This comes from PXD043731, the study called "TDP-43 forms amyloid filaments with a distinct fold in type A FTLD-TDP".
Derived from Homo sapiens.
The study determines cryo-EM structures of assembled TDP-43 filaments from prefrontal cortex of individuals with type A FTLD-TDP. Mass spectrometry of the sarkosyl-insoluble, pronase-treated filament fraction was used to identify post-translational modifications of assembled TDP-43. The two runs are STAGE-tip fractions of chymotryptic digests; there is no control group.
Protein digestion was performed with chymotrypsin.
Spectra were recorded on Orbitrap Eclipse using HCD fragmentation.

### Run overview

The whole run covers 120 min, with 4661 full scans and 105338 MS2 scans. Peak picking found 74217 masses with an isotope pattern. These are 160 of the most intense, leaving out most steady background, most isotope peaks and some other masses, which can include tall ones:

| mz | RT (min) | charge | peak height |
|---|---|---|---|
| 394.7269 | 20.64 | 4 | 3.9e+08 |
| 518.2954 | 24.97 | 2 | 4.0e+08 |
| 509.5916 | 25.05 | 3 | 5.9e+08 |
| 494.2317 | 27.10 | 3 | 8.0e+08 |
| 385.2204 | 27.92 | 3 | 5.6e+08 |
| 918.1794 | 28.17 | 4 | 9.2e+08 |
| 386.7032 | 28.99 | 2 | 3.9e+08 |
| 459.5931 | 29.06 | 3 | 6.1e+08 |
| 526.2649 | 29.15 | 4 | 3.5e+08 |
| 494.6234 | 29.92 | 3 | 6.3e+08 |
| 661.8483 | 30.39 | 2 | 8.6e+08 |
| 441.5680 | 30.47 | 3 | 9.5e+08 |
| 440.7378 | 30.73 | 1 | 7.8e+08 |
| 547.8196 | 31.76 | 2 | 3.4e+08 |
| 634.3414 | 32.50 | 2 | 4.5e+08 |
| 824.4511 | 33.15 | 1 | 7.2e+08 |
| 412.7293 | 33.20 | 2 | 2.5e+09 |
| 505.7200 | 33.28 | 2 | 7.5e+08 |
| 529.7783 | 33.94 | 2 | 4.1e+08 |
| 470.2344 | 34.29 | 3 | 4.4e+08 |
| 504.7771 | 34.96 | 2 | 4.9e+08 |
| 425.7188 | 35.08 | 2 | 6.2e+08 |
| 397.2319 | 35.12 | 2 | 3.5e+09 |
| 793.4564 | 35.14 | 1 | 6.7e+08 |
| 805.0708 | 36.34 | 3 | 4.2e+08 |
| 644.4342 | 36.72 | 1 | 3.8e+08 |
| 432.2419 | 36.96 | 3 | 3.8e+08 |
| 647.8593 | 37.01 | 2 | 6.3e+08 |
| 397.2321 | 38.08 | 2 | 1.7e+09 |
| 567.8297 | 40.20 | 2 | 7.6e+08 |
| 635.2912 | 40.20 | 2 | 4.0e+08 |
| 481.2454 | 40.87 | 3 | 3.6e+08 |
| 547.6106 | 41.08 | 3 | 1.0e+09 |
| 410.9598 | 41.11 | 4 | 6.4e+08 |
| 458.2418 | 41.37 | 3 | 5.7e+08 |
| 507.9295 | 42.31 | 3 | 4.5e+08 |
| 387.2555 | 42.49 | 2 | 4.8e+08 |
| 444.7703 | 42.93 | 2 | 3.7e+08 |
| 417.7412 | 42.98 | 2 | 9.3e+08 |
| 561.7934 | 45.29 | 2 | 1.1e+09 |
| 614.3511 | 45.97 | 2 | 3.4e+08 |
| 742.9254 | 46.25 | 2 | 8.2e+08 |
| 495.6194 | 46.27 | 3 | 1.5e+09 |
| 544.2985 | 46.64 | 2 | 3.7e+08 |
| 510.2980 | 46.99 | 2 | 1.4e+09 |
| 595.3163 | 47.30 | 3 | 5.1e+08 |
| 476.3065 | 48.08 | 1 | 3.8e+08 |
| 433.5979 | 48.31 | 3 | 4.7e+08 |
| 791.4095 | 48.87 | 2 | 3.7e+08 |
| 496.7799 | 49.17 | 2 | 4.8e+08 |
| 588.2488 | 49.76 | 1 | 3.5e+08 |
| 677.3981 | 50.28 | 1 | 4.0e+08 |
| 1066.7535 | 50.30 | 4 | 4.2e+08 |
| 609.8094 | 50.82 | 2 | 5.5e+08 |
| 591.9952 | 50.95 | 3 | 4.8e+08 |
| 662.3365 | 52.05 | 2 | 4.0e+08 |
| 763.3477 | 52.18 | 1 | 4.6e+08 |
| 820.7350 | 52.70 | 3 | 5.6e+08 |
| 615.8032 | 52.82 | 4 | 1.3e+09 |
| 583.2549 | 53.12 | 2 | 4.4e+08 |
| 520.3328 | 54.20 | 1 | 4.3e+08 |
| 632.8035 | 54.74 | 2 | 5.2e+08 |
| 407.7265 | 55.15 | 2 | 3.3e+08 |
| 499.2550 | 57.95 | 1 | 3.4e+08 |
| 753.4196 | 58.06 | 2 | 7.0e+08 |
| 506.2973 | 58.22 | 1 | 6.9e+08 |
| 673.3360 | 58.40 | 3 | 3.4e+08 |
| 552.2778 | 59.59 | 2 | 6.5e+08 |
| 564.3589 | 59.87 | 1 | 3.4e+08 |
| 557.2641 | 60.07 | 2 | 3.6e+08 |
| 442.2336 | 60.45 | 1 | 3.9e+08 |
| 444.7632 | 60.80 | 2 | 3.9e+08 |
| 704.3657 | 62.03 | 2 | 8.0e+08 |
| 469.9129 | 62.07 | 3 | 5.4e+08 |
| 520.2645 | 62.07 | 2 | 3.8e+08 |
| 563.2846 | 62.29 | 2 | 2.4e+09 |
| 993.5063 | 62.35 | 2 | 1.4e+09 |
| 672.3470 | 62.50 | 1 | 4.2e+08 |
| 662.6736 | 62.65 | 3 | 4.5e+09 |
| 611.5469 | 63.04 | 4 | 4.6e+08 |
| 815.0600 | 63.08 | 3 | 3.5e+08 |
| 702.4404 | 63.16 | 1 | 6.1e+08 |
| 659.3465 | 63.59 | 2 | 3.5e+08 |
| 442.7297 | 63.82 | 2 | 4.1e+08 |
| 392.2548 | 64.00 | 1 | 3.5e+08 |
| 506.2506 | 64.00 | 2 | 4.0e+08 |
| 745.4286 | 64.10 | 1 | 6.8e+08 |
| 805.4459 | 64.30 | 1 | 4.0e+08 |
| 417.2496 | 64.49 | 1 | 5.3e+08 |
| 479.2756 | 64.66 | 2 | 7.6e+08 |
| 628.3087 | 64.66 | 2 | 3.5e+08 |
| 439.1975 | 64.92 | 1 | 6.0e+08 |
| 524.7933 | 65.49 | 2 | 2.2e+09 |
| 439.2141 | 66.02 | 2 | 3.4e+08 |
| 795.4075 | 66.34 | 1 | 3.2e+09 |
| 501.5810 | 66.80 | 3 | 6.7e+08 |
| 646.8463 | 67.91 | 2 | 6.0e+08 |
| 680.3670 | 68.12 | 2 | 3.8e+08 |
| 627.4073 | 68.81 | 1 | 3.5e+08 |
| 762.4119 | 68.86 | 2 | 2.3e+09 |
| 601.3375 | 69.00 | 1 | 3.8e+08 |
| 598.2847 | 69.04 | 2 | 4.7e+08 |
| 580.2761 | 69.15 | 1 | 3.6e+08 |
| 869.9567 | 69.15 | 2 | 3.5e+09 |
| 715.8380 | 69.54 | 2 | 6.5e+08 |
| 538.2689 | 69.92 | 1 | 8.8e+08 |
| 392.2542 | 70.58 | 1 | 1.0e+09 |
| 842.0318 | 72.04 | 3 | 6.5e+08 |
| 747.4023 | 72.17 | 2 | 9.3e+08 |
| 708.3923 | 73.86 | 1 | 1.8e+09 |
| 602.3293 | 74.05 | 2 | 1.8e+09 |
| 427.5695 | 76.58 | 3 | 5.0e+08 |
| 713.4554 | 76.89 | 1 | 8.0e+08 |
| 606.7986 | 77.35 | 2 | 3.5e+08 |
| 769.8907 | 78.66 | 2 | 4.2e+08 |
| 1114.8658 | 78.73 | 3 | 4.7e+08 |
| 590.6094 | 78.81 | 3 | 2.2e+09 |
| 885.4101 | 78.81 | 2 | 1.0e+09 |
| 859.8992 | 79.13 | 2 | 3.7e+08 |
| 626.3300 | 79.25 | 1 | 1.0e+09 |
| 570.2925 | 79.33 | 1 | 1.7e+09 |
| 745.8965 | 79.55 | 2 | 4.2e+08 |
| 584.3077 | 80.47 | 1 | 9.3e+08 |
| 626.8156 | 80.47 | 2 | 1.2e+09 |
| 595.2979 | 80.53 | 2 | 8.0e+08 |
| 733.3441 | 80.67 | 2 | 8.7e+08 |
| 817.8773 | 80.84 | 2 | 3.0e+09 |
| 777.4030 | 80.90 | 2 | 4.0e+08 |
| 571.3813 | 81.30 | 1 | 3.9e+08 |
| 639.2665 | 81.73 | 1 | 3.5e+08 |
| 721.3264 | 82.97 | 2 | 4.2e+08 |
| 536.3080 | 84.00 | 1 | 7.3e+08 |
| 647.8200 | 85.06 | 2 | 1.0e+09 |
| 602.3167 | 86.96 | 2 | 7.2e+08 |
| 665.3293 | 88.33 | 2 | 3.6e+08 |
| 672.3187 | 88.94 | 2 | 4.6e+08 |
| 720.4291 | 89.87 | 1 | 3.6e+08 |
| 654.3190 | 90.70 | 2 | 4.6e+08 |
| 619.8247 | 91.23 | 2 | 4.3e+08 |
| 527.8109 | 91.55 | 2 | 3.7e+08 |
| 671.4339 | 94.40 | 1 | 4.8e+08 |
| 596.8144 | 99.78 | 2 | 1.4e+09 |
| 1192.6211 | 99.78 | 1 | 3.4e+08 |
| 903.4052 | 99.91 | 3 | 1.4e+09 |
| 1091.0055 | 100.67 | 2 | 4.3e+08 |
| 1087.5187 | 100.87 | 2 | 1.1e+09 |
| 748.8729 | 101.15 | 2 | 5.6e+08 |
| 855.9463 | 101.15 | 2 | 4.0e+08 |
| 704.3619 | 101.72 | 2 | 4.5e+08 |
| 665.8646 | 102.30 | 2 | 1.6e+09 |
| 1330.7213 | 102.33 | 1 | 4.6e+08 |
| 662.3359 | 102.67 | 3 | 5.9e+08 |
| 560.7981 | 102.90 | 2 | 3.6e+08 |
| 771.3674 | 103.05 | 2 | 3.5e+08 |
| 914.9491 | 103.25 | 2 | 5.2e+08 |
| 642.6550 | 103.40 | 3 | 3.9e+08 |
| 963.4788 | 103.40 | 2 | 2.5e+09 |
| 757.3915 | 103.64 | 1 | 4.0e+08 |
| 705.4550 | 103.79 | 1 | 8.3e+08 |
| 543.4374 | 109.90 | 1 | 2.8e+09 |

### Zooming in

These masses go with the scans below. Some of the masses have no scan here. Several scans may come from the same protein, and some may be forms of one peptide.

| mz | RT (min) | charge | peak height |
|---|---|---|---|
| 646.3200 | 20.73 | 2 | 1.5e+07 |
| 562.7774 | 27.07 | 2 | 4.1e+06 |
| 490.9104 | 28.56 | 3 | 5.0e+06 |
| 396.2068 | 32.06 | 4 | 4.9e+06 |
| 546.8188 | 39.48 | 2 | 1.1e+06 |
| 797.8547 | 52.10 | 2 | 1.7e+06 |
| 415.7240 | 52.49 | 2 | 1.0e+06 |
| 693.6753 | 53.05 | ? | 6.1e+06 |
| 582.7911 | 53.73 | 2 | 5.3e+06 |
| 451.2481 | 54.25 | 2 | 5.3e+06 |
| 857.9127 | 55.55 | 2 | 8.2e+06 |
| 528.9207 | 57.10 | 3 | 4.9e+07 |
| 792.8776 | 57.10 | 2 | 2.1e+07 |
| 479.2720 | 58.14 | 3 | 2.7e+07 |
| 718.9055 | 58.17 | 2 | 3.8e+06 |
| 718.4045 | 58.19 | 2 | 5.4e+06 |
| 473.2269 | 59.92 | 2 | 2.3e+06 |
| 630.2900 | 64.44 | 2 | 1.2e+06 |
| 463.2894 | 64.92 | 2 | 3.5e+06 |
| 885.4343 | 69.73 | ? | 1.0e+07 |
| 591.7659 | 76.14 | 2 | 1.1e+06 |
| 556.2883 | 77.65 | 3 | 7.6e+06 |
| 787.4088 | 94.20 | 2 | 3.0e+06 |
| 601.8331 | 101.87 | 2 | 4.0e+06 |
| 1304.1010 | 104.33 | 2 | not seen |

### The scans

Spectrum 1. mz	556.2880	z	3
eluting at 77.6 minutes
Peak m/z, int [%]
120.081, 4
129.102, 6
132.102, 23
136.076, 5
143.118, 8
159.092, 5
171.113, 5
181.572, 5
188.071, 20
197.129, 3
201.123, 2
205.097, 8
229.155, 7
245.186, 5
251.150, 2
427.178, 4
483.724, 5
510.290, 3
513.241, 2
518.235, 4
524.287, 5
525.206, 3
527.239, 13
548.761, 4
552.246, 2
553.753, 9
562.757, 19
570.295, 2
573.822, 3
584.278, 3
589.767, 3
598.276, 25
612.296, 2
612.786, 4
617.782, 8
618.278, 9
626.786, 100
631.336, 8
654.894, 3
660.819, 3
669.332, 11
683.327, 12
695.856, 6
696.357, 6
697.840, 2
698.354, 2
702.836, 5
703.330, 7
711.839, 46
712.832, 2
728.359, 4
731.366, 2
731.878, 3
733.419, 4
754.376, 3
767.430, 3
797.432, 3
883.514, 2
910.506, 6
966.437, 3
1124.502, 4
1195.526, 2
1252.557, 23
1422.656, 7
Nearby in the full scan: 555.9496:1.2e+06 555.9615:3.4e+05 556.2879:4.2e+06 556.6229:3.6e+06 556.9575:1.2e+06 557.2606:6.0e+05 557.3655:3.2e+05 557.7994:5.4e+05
Fragment annotation:
- y(1), 132.102
- y(2), 245.186
- b(5), 525.206
- b(8)^2, 427.178
- b(9), 966.437
- b(9)^2, 483.724
- b(10)^2, 527.239
- b(11), 1124.502
- b(11)^2, 562.757
- b(12)^2, 598.276
- b(13), 1252.557
- b(13)^2, 626.786
- b(14)^2, 683.327
- b(15)^2, 711.839
- b(10)-18^2, 518.235
- b(11)-18^2, 553.753
- b(12)-17^2, 589.767
- b(13)-18^2, 617.782
- b(13)-17^2, 618.278
- b(15)-18^2, 702.836
- b(15)-17^2, 703.330
- internal GI-28, 143.118
- internal GI, 171.113
- internal LS, 201.123
First choice: DSQGHGRDLSAAGIGLL
Assignment confidence: 99%

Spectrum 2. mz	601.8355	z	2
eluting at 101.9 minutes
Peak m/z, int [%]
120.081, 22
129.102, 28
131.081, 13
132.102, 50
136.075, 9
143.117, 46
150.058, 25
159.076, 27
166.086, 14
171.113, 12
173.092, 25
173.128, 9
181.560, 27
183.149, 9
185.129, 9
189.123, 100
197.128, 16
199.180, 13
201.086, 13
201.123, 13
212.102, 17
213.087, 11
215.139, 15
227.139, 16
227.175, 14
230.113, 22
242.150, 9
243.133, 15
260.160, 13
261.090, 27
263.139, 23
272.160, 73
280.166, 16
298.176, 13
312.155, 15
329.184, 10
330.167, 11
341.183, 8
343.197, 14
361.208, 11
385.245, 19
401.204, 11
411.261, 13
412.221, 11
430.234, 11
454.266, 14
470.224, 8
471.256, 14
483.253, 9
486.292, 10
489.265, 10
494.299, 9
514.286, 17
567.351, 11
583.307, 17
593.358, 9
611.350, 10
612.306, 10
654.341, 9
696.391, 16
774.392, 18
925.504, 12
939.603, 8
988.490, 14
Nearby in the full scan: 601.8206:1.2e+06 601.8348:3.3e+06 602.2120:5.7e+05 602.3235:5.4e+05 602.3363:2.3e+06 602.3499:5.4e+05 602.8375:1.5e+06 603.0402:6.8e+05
Fragment annotation:
- y(1), 132.102
- y(2), 260.160
- y(3), 361.208
- b(2), 242.150
- b(3), 329.184
- b(4), 430.234
- y(2)-17, 243.133
- y(3)-18, 343.197
- y(5)-17, 514.286
- b(3)-17, 312.155
- b(4)-18, 412.221
- b(6)-18, 654.341
- b(9)-18, 925.504
First choice: QLSTIEVATQL
Assignment confidence: 98%

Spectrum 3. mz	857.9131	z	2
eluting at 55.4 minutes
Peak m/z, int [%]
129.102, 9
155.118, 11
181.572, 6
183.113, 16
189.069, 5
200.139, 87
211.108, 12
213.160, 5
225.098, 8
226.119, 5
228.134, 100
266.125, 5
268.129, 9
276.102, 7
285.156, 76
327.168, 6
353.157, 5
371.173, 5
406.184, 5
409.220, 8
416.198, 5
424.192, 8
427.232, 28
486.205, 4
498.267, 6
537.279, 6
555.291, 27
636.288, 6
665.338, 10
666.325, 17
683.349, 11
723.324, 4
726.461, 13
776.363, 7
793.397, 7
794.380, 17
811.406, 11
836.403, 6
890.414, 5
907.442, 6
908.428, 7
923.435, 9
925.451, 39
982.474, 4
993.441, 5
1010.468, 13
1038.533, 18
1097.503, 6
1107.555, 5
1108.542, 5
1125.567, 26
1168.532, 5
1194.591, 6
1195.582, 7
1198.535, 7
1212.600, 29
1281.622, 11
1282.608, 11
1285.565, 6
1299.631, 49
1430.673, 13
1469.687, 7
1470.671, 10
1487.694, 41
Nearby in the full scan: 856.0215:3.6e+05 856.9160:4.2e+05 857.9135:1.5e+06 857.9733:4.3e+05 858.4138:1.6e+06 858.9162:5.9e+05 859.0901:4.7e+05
Fragment annotation:
- y(4), 427.232
- y(5), 498.267
- y(6), 555.291
- y(7), 683.349
- y(8), 811.406
- y(9), 925.451
- y(10), 1038.533
- y(11), 1125.567
- y(12), 1212.600
- y(13), 1299.631
- y(14), 1430.673
- y(15), 1487.694
- b(2), 228.134
- b(3), 285.156
- b(4), 416.198
- y(4)-18, 409.220
- y(6)-18, 537.279
- y(7)-18, 665.338
- y(7)-17, 666.325
- y(8)-18, 793.397
- y(8)-17, 794.380
- y(9)-18, 907.442
- y(9)-17, 908.428
- y(11)-18, 1107.555
- y(11)-17, 1108.542
- y(12)-18, 1194.591
- y(12)-17, 1195.582
- y(13)-18, 1281.622
- y(13)-17, 1282.608
- y(15)-18, 1469.687
- y(15)-17, 1470.671
- b(2)-17, 211.108
- b(3)-17, 268.129
- b(5)-17, 486.205
- a(2), 200.139
- internal GM, 189.069
- internal HS, 225.098
- internal GAH, 266.125
- internal GMS, 276.102
- internal GAHS, 353.157
First choice: NLGMSSSLNQQGAHSAL
Assignment confidence: 99%

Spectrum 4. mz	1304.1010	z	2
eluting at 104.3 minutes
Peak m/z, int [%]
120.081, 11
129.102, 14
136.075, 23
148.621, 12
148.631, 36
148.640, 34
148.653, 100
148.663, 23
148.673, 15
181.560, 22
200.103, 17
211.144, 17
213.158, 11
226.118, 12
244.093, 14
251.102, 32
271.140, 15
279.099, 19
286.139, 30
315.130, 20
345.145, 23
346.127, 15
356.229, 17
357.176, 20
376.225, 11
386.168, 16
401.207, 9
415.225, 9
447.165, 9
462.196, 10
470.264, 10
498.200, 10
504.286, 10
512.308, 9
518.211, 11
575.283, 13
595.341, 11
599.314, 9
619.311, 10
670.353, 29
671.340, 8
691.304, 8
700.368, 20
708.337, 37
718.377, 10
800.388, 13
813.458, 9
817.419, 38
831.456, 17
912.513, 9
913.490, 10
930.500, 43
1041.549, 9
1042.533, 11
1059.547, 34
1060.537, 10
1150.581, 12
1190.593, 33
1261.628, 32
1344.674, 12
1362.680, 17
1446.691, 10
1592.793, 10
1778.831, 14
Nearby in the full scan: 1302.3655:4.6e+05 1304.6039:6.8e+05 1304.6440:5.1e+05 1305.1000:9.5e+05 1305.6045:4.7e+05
Fragment annotation:
- y(2), 345.145
- b(3), 356.229
- b(4), 470.264
- b(5), 599.314
- b(6), 670.353
- b(7), 817.419
- b(8), 930.500
- b(9), 1059.547
- b(10), 1190.593
- b(11), 1261.628
- b(12), 1362.680
- b(14), 1592.793
- b(16), 1778.831
- b(2)-17, 226.118
- b(7)-17, 800.388
- b(8)-17, 913.490
- b(9)-18, 1041.549
- b(9)-17, 1042.533
- b(12)-18, 1344.674
- b(13)-17, 1446.691
- internal AQA, 271.140
- internal AVD, 286.139
- internal NEA, 315.130
- internal TED, 346.127
- internal INE, 357.176
- internal DAQA, 386.168
- internal NEAF, 462.196
- imm. F, 120.081
- imm. Y, 136.075
First choice: NKINEAFIEMATTEDAQAAVDYY
Assignment confidence: 99%

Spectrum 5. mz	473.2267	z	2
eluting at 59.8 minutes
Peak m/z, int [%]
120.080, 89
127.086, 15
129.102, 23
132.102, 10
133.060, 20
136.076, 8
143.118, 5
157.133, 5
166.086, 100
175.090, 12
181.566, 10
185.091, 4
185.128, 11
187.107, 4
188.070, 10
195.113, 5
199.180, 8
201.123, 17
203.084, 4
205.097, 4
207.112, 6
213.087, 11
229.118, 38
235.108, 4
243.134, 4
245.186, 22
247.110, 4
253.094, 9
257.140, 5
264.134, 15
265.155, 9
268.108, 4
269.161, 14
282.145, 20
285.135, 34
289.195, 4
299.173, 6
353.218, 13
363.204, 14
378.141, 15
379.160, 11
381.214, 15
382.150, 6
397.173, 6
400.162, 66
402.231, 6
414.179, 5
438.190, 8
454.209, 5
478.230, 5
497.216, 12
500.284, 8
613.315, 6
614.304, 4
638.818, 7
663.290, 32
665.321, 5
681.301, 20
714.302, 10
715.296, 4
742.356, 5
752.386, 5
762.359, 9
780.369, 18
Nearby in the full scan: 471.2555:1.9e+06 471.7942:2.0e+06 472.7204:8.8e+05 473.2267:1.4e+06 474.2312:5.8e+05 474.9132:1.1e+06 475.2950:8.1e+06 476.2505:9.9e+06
Fragment annotation:
- y(1), 166.086
- y(2), 265.155
- b(2), 285.135
- b(3), 400.162
- b(4), 497.216
- b(6), 681.301
- b(7), 780.369
- b(3)-18, 382.150
- b(6)-18, 663.290
- b(7)-18, 762.359
- a(2), 257.140
- internal PS, 185.091
- internal SV, 187.107
- internal PP, 195.113
- internal DP, 213.087
- internal HD, 253.094
- internal PPS-18, 264.134
- internal PPS, 282.145
- internal PPSV, 381.214
- internal DPPS, 397.173
- imm. F, 120.080
First choice: FHDPPSVF
Assignment confidence: 85%

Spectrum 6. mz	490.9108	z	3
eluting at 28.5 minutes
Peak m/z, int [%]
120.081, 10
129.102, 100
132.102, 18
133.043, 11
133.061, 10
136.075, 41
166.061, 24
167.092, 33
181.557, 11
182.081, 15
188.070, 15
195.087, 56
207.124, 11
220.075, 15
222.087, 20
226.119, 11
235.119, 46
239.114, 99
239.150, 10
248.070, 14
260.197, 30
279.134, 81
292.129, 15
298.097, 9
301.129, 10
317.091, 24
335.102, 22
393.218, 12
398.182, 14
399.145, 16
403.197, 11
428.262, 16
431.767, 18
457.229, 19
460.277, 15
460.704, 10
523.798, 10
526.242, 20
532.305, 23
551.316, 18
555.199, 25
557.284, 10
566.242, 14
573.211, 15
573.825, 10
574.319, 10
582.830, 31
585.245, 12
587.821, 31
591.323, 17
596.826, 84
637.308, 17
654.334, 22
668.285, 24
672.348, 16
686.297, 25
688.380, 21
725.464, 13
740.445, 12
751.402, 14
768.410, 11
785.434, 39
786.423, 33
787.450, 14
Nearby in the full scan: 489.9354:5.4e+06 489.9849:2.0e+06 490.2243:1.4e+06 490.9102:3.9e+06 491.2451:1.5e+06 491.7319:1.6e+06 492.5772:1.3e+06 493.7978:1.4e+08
Fragment annotation:
- y(1), 132.102
- y(2), 260.197
- y(4), 551.316
- y(5), 688.380
- y(6), 785.434
- y(6)^2, 393.218
- y(11)^3, 457.229
- b(2), 239.114
- b(3), 399.145
- b(5), 573.211
- b(6), 686.297
- b(8)^2, 460.704
- y(6)-17, 768.410
- b(5)-18, 555.199
- b(6)-18, 668.285
- internal C[+57.0215]SS-18, 317.091
- internal C[+57.0215]SS, 335.102
- internal PHY, 398.182
- internal PHYQ, 526.242
- internal HYQK, 557.284
- internal PHYQK, 654.334
- imm. C(cam), 133.043
- imm. Y, 136.075
First choice: THC[+57.0215]SSLPHYQKL
Assignment confidence: 99%

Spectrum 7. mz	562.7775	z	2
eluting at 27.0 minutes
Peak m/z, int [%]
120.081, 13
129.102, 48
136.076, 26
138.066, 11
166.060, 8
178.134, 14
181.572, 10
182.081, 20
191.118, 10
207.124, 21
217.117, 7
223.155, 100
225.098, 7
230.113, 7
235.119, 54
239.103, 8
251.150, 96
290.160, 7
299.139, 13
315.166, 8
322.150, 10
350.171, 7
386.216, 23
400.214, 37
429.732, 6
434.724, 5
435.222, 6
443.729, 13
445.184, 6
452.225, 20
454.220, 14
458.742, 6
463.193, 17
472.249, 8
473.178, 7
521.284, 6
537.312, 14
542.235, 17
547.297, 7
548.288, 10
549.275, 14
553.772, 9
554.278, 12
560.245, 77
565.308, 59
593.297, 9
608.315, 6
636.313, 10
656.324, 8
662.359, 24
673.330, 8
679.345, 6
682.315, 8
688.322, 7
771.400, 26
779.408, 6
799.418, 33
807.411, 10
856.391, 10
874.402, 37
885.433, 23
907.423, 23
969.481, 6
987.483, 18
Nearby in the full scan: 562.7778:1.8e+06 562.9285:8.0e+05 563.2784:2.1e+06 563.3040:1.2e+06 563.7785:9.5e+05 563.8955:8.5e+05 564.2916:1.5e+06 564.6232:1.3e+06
Fragment annotation:
- y(1), 182.081
- y(2), 239.103
- y(4), 463.193
- y(5), 560.245
- y(6), 673.330
- y(8), 874.402
- y(9), 987.483
- b(2), 251.150
- b(4), 452.225
- b(5), 565.308
- b(6), 662.359
- b(7), 799.418
- b(7)^2, 400.214
- b(8)^2, 443.729
- y(4)-18, 445.184
- y(5)-18, 542.235
- y(8)-18, 856.391
- y(9)-18, 969.481
- b(5)-18, 547.297
- b(5)-17, 548.288
- b(8)-18^2, 434.724
- a(2), 223.155
- a(5), 537.312
- parent-18^2, 553.772
- internal PH-28, 207.124
- internal HS, 225.098
- internal PH, 235.119
- internal LSN, 315.166
- internal PHS, 322.150
- imm. Y, 136.076
- b(8)-18^2 M+1, 435.222
- parent-18^2 M+1, 554.278
First choice: HLSNLPHSGY
Assignment confidence: 99%

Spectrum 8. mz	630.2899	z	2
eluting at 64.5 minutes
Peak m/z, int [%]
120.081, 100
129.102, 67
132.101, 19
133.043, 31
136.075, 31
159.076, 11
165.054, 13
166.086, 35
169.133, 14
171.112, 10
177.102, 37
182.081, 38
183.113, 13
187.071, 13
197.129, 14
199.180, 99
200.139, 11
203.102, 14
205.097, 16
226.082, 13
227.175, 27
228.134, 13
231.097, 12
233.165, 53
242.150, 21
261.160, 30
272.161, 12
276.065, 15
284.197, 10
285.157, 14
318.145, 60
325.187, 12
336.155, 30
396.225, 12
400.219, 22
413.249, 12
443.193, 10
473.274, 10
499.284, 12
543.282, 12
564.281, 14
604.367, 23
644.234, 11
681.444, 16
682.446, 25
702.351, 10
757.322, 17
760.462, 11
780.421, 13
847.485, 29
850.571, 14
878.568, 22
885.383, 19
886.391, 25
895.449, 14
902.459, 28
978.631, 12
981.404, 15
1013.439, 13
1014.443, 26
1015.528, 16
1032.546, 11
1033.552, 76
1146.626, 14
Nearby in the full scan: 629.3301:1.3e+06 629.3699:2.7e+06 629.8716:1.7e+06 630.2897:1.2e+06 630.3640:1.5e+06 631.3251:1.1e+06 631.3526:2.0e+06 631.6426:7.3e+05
Fragment annotation:
- y(1), 166.086
- y(7), 780.421
- y(8), 895.449
- b(2), 205.097
- b(9), 981.404
- y(2)-18, 261.160
- a(2), 177.102
- imm. F, 120.081
- imm. C(cam), 133.043
First choice: GFC[+57.0215]DTTNKGLF
Assignment confidence: 99%

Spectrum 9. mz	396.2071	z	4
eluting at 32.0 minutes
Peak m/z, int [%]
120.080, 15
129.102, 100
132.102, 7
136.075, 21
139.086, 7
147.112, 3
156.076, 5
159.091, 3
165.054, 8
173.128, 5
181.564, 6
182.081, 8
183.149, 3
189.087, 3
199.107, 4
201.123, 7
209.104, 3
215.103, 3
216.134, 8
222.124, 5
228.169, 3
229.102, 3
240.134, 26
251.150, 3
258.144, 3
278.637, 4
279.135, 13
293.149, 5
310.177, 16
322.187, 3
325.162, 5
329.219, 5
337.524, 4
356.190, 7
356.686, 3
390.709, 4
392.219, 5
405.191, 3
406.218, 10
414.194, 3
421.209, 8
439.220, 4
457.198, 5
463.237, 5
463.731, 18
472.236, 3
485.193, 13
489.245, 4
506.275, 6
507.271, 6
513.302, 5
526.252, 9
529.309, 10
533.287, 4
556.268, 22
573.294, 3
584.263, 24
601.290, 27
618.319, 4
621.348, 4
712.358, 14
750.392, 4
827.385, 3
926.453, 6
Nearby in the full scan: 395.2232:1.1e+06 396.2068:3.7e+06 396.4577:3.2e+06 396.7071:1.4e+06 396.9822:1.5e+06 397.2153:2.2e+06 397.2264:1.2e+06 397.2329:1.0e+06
Fragment annotation:
- y(1), 182.081
- y(2), 310.177
- y(3), 439.220
- y(4), 526.252
- b(5), 601.290
- y(2)-17, 293.149
- y(3)-18, 421.209
- b(3)-17, 325.162
- b(4)-17, 485.193
- b(5)-17, 584.263
- b(6)-17, 712.358
- b(6)-18^2, 356.190
- b(6)-17^2, 356.686
- b(7)-17^2, 406.218
- b(8)-17, 926.453
- b(8)-18^2, 463.237
- b(8)-17^2, 463.731
- a(5), 573.294
- imm. Y, 136.075
First choice: QGRC[+57.0215]VKVDLSEKY
Assignment confidence: 99%

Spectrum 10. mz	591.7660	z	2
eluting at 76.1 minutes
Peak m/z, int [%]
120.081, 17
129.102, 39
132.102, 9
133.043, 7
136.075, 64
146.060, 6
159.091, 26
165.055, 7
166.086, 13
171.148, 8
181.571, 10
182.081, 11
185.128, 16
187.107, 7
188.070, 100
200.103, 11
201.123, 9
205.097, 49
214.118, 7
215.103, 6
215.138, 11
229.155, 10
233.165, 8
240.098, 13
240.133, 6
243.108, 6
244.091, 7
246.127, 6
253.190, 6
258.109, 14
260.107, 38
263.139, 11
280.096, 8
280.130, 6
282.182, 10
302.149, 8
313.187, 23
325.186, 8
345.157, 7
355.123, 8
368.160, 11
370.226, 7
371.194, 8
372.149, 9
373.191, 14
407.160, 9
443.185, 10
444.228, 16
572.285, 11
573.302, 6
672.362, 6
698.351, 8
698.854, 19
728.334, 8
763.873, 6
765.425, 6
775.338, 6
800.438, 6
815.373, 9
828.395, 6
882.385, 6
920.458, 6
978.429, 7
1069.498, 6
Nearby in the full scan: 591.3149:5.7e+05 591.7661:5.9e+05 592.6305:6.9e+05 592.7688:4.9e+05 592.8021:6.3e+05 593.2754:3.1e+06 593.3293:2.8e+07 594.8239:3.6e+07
Fragment annotation:
- y(1), 205.097
- y(2), 368.160
- b(2), 260.107
- b(3), 373.191
- b(4), 444.228
- b(5), 572.285
- b(7), 815.373
- b(8), 978.429
- internal IAQ, 313.187
- internal C[+57.0215]IA, 345.157
- internal QQD, 372.149
- imm. C(cam), 133.043
- imm. Y, 136.075
- imm. W, 159.091
First choice: VC[+57.0215]IAQQDYW
Assignment confidence: 99%

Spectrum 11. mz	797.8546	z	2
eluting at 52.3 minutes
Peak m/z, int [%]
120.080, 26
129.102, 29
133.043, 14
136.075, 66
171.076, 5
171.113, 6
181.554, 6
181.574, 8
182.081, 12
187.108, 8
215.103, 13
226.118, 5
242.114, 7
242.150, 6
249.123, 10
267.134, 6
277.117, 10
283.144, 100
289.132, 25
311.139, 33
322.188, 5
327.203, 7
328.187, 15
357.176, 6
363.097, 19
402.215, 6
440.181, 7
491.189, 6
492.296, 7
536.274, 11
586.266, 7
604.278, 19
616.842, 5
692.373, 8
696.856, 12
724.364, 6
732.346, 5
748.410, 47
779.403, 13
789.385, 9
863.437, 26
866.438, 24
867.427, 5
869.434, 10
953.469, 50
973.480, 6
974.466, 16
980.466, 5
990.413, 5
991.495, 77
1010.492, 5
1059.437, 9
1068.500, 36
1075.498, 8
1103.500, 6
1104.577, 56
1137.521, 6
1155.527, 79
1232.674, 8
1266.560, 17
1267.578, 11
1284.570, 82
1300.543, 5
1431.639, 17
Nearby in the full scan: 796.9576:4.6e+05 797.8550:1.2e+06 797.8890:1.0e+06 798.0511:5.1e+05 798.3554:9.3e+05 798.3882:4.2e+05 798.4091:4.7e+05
Fragment annotation:
- y(1), 182.081
- y(5), 536.274
- y(6), 692.373
- y(7), 779.403
- y(8), 866.438
- y(9), 953.469
- y(10), 1068.500
- y(11), 1155.527
- y(12), 1284.570
- y(13), 1431.639
- b(2), 311.139
- b(3), 440.181
- b(9), 1059.437
- b(12), 1300.543
- y(11)-18, 1137.521
- y(12)-18, 1266.560
- a(2), 283.144
- internal GL, 171.113
- internal PSG, 242.114
- internal FE-28, 249.123
- internal FE, 277.117
- imm. F, 120.080
- imm. Y, 136.075
First choice: YFESDSSSRPSGLY
Assignment confidence: 99%

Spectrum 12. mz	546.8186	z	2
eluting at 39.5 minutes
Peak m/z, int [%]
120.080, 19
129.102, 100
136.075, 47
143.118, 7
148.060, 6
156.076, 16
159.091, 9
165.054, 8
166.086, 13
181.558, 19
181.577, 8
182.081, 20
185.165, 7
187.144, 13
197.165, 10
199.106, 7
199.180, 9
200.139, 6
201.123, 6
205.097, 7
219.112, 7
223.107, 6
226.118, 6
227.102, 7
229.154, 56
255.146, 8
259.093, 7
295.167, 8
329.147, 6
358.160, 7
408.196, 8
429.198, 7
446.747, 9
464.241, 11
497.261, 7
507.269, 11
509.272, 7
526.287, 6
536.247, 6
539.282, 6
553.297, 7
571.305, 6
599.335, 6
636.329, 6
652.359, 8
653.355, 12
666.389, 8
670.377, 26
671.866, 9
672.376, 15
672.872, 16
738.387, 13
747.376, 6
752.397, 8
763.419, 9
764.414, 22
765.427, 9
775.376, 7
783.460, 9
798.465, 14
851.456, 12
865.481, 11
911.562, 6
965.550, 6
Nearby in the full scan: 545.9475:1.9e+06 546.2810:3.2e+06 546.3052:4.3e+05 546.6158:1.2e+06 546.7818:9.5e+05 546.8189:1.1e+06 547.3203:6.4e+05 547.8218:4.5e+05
Fragment annotation:
- y(1), 182.081
- y(2), 295.167
- y(6), 752.397
- y(7), 851.456
- b(5), 599.335
- b(6), 670.377
- b(7), 798.465
- b(8), 911.562
- b(6)-18, 652.359
- b(6)-17, 653.355
- internal VEE, 358.160
- internal VEEA, 429.198
- imm. Y, 136.075
First choice: KLVEEAKLY
Assignment confidence: 99%

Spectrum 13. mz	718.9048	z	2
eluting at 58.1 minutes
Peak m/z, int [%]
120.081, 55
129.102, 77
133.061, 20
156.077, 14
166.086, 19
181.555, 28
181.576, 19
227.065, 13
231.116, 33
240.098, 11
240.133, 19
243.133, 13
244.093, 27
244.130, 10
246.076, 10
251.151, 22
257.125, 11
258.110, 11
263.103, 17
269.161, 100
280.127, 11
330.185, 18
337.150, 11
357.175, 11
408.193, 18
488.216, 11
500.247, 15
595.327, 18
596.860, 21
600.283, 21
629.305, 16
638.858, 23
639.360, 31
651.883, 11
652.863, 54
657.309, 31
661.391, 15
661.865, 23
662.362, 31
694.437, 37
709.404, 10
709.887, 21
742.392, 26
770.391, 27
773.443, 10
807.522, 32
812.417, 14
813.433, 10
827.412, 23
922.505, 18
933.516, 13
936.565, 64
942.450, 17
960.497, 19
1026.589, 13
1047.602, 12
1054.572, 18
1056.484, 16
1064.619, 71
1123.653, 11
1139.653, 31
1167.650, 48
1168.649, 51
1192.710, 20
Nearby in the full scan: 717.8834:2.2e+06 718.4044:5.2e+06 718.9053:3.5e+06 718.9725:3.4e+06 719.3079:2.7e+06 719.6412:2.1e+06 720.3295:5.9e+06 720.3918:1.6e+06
Fragment annotation:
- y(2), 269.161
- y(6), 694.437
- y(7), 807.522
- y(8), 936.565
- y(9), 1064.619
- y(10), 1192.710
- y(10)^2, 596.860
- b(2), 244.093
- b(4), 500.247
- b(9), 1054.572
- b(10), 1167.650
- b(11)^2, 652.863
- y(2)-18, 251.151
- y(9)-17, 1047.602
- y(11)-18^2, 651.883
- b(2)-17, 227.065
- a(10), 1139.653
- parent-18^2, 709.404
- parent-17^2, 709.887
- b(10) M+1, 1168.649
First choice: DQKQELGRVIHL isolated at M+1
Assignment confidence: 99%

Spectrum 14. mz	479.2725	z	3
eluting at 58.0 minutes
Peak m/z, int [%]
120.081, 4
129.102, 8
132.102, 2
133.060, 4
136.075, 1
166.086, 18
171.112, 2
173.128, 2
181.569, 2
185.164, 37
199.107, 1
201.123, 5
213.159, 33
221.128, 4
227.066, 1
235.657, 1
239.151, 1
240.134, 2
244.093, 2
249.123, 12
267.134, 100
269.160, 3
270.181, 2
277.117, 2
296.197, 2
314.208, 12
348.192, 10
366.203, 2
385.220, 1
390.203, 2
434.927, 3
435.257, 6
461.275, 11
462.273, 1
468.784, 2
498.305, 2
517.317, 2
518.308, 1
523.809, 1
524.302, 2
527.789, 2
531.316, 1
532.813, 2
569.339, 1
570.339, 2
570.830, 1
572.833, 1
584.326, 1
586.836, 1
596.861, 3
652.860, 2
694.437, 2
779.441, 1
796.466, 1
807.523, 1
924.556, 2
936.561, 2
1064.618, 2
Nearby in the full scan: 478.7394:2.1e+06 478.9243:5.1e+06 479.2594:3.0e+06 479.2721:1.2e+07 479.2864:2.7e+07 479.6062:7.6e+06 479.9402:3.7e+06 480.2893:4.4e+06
Fragment annotation:
- y(1), 132.102
- y(2), 269.160
- y(6), 694.437
- y(7), 807.523
- y(8), 936.561
- y(8)^2, 468.784
- y(9), 1064.618
- y(9)^2, 532.813
- y(10)^2, 596.861
- b(2), 244.093
- b(9)^2, 527.789
- b(10)^2, 584.326
- b(11)^2, 652.860
- y(9)-18^2, 523.809
- y(9)-17^2, 524.302
- b(2)-17, 227.066
First choice: DQKQELGRVIHL
Assignment confidence: 90%

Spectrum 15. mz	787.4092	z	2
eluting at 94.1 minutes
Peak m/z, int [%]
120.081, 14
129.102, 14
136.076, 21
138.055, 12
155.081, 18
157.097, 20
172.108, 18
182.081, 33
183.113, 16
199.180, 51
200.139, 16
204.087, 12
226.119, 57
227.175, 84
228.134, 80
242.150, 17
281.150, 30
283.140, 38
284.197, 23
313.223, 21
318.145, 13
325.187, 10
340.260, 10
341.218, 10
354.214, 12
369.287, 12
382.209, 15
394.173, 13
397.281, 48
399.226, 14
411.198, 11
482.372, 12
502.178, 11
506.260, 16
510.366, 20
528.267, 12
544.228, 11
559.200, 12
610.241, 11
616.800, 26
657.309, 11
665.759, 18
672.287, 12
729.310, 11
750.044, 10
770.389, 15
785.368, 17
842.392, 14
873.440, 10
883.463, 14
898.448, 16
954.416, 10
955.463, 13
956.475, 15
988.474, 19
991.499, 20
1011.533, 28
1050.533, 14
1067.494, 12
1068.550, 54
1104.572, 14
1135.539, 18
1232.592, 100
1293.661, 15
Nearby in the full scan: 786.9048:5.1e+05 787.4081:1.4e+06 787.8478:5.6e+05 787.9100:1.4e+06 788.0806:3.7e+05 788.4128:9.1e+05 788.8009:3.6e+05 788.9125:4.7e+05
Fragment annotation:
- y(1), 182.081
- y(2), 281.150
- y(4), 506.260
- b(2), 227.175
- b(3), 340.260
- b(4), 397.281
- b(5), 510.366
- b(9), 1011.533
- b(10), 1068.550
- b(12), 1293.661
- b(10)-18, 1050.533
- a(2), 199.180
- a(4), 369.287
- a(5), 482.372
- internal QGP, 283.140
- internal LIG, 284.197
- internal PQV, 325.187
- internal GPQV, 382.209
- internal IGID, 399.226
- internal QGPQ, 411.198
- internal DEEQ, 502.178
- imm. Y, 136.076
First choice: ILIGIDEEQGPQVY
Assignment confidence: 99%

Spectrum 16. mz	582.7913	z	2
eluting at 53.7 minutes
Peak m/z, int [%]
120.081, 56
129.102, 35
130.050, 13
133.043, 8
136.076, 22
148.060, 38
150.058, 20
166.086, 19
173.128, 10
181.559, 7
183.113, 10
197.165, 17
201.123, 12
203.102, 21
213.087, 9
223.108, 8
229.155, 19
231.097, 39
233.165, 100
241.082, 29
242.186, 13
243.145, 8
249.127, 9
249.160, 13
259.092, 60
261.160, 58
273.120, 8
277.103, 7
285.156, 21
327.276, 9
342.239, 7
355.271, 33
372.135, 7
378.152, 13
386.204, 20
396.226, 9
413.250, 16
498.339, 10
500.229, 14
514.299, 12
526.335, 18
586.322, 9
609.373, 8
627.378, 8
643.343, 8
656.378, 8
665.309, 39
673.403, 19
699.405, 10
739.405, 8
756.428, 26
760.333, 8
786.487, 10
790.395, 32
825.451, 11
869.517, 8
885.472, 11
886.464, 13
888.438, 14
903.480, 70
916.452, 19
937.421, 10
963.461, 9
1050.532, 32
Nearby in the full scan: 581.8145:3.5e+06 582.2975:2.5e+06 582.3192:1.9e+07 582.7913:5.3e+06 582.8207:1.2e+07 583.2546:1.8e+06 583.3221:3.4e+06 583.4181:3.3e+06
Fragment annotation:
- y(1), 150.058
- y(2), 249.127
- b(2), 242.186
- b(5), 586.322
- b(6), 699.405
- b(7), 756.428
- b(8), 916.452
- b(7)-17, 739.405
- imm. C(cam), 133.043
First choice: KITENIGC[+57.0215]VM
Assignment confidence: 90%

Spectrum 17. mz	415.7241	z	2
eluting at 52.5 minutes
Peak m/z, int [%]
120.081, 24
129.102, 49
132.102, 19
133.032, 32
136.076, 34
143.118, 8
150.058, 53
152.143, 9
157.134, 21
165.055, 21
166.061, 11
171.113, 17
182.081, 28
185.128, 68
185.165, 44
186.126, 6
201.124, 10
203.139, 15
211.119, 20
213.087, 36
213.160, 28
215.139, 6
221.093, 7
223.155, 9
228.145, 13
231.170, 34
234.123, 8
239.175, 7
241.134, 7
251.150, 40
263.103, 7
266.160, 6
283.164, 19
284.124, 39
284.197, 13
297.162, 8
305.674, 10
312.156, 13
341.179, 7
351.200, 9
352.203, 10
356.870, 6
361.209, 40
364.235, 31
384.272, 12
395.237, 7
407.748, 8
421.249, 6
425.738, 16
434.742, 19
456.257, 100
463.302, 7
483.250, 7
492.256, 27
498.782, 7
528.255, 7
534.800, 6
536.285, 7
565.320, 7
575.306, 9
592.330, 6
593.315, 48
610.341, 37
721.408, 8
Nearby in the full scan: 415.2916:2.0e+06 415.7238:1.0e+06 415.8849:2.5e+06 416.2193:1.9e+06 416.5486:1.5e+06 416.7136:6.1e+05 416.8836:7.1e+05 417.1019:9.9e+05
Fragment annotation:
- y(1), 182.081
- b(2), 251.150
- b(3), 364.235
- b(4), 463.302
- a(2), 223.155
- imm. Y, 136.076
First choice: IHLVADY
Assignment confidence: 25%

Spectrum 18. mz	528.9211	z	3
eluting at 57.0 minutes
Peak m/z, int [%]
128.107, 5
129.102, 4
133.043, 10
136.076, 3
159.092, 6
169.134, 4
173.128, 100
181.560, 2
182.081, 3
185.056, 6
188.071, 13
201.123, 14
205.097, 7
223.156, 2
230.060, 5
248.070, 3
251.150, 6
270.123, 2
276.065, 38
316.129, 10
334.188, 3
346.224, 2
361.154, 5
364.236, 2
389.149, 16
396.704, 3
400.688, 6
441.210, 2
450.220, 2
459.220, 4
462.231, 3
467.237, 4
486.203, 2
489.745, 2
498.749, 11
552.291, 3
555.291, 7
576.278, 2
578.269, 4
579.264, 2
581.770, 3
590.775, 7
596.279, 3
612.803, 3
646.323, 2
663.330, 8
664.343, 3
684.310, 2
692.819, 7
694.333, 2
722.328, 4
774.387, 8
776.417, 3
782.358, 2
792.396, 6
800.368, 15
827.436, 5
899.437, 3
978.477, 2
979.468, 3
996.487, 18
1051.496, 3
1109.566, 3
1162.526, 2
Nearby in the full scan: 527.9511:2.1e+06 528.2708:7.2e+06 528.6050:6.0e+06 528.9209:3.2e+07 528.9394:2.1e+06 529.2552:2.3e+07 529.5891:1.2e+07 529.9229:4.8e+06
Fragment annotation:
- y(1), 205.097
- y(3), 462.231
- y(4), 576.278
- y(6), 800.368
- y(6)^2, 400.688
- y(7), 899.437
- y(7)^2, 450.220
- y(8), 996.487
- y(8)^2, 498.749
- y(9), 1109.566
- y(9)^2, 555.291
- y(10)^2, 612.803
- y(11)^2, 692.819
- b(2), 201.123
- b(3), 361.154
- y(2)-18, 316.129
- y(6)-18, 782.358
- y(8)-18, 978.477
- y(8)-17, 979.468
- y(8)-18^2, 489.745
- y(11)-17^2, 684.310
- a(2), 173.128
- internal C[+57.0215]D-28, 248.070
- internal C[+57.0215]D, 276.065
- internal PVH, 334.188
- internal IC[+57.0215]D, 389.149
- internal SNKE, 459.220
- internal HSNK, 467.237
- internal C[+57.0215]DLP, 486.203
- imm. C(cam), 133.043
- imm. W, 159.092
First choice: SIC[+57.0215]DLPVHSNKEW
Assignment confidence: 99%

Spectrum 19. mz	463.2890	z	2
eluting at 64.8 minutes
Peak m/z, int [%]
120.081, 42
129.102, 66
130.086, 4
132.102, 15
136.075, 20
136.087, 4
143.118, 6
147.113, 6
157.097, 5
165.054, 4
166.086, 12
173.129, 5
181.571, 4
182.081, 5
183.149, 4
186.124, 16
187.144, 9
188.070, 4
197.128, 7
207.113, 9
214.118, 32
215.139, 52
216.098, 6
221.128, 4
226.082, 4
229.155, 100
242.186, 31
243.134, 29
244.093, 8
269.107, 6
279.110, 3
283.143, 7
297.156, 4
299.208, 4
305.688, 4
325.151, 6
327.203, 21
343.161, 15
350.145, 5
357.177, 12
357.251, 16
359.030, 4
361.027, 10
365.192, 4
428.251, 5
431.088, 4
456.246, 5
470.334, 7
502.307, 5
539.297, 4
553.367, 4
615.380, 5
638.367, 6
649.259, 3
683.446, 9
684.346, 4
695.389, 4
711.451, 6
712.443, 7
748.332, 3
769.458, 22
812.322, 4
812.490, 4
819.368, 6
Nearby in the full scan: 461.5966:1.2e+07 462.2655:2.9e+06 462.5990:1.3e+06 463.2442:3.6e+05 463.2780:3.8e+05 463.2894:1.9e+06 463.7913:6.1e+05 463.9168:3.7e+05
Fragment annotation:
- y(1), 132.102
- y(2), 229.155
- y(3), 357.251
- y(4), 470.334
- y(6), 683.446
- y(7), 812.490
- b(2), 243.134
- b(3), 357.177
- b(4), 456.246
- a(2), 215.139
- a(4), 428.251
- internal ENV-18, 325.151
- internal NVL, 327.203
- internal ENV, 343.161
First choice: LENVLKPL
Assignment confidence: 99%

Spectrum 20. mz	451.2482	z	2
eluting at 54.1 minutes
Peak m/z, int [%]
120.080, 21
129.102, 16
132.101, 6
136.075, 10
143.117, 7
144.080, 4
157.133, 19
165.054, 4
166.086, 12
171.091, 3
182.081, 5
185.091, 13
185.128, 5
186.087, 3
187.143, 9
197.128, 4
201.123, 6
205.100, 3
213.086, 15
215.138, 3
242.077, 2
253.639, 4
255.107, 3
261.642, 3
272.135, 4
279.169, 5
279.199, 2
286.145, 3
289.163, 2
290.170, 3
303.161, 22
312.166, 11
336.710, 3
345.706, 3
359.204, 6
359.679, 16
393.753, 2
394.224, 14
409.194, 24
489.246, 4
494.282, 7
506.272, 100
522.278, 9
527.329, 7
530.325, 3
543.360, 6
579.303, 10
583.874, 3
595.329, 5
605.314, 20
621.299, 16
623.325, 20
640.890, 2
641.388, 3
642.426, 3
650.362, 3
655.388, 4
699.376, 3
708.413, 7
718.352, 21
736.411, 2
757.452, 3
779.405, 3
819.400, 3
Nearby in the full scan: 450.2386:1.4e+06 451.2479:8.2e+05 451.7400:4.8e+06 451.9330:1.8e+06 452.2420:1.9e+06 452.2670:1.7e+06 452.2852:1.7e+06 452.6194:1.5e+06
Fragment annotation:
- y(1), 166.086
- y(2), 279.169
- b(2), 272.135
- b(3), 409.194
- b(4), 522.278
- b(4)^2, 261.642
- b(5), 623.325
- b(5)^2, 312.166
- b(6), 736.411
- b(2)-17, 255.107
- b(5)-18, 605.314
- b(5)-18^2, 303.161
- a(4), 494.282
- a(5), 595.329
- a(6), 708.413
- imm. F, 120.080
First choice: DRHITIF
Assignment confidence: 75%

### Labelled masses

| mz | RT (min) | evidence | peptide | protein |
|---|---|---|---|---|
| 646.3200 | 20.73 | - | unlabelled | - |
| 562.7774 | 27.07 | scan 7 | HLSNLPHSGY | MATR3 |
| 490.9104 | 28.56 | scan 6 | THC[+57.0215]SSLPHYQKL | MATR3 |
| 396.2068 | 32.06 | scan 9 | QGRC[+57.0215]VKVDLSEKY | MATR3 |
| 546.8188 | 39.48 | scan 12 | KLVEEAKLY | GRPEL1 |
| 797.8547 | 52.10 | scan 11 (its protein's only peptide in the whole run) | YFESDSSSRPSGLY | RASGRF1 (rests on one peptide) |
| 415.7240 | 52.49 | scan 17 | IHLVADY (only a guess) | UBE3C, if the peptide is right |
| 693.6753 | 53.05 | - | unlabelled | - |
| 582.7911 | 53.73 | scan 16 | KITENIGC[+57.0215]VM | PSMA6 |
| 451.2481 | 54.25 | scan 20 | DRHITIF (uncertain) | PSMA6, if the peptide is right |
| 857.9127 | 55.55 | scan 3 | NLGMSSSLNQQGAHSAL | MATR3 |
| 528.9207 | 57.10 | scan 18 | SIC[+57.0215]DLPVHSNKEW | MATR3 |
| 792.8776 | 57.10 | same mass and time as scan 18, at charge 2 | SIC[+57.0215]DLPVHSNKEW | MATR3 |
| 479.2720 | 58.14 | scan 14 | DQKQELGRVIHL | MATR3 |
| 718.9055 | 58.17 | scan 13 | DQKQELGRVIHL isolated at M+1 | MATR3 |
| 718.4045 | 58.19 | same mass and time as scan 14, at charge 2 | DQKQELGRVIHL | MATR3 |
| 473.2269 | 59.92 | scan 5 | FHDPPSVF | CERS1 |
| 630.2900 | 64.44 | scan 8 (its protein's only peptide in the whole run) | GFC[+57.0215]DTTNKGLF | C1QA (rests on one peptide) |
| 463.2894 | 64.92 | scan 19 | LENVLKPL | UBE3C |
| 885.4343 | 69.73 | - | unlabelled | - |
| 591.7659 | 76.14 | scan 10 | VC[+57.0215]IAQQDYW | RAPGEF6 |
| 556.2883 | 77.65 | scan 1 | DSQGHGRDLSAAGIGLL | MATR3 |
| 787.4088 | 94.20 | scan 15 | ILIGIDEEQGPQVY | PSMA6 |
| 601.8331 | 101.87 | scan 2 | QLSTIEVATQL | RAPGEF6 |
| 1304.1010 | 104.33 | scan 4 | NKINEAFIEMATTEDAQAAVDYY | MATR3 |

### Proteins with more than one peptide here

- Scans 1, 3, 4, 6, 7, 9, 13, 14 and 18: 8 peptides of Matrin-3 (MATR3, P43243). These scans cover residues 13-29, 57-73, 294-306, 432-454, 489-508, 560-572 and 819-830 of its 847 residues.
- Scans 2 and 10: 2 peptides of Rap guanine nucleotide exchange factor 6 (RAPGEF6, Q8TEU7). These scans cover residues 369-377 and 858-868 of its 1601 residues.
- Scans 15 and 16: 2 peptides of Proteasome subunit alpha type-6 (PSMA6, P60900). These scans cover residues 71-80 and 139-152 of its 246 residues. Scan 20 may belong here too.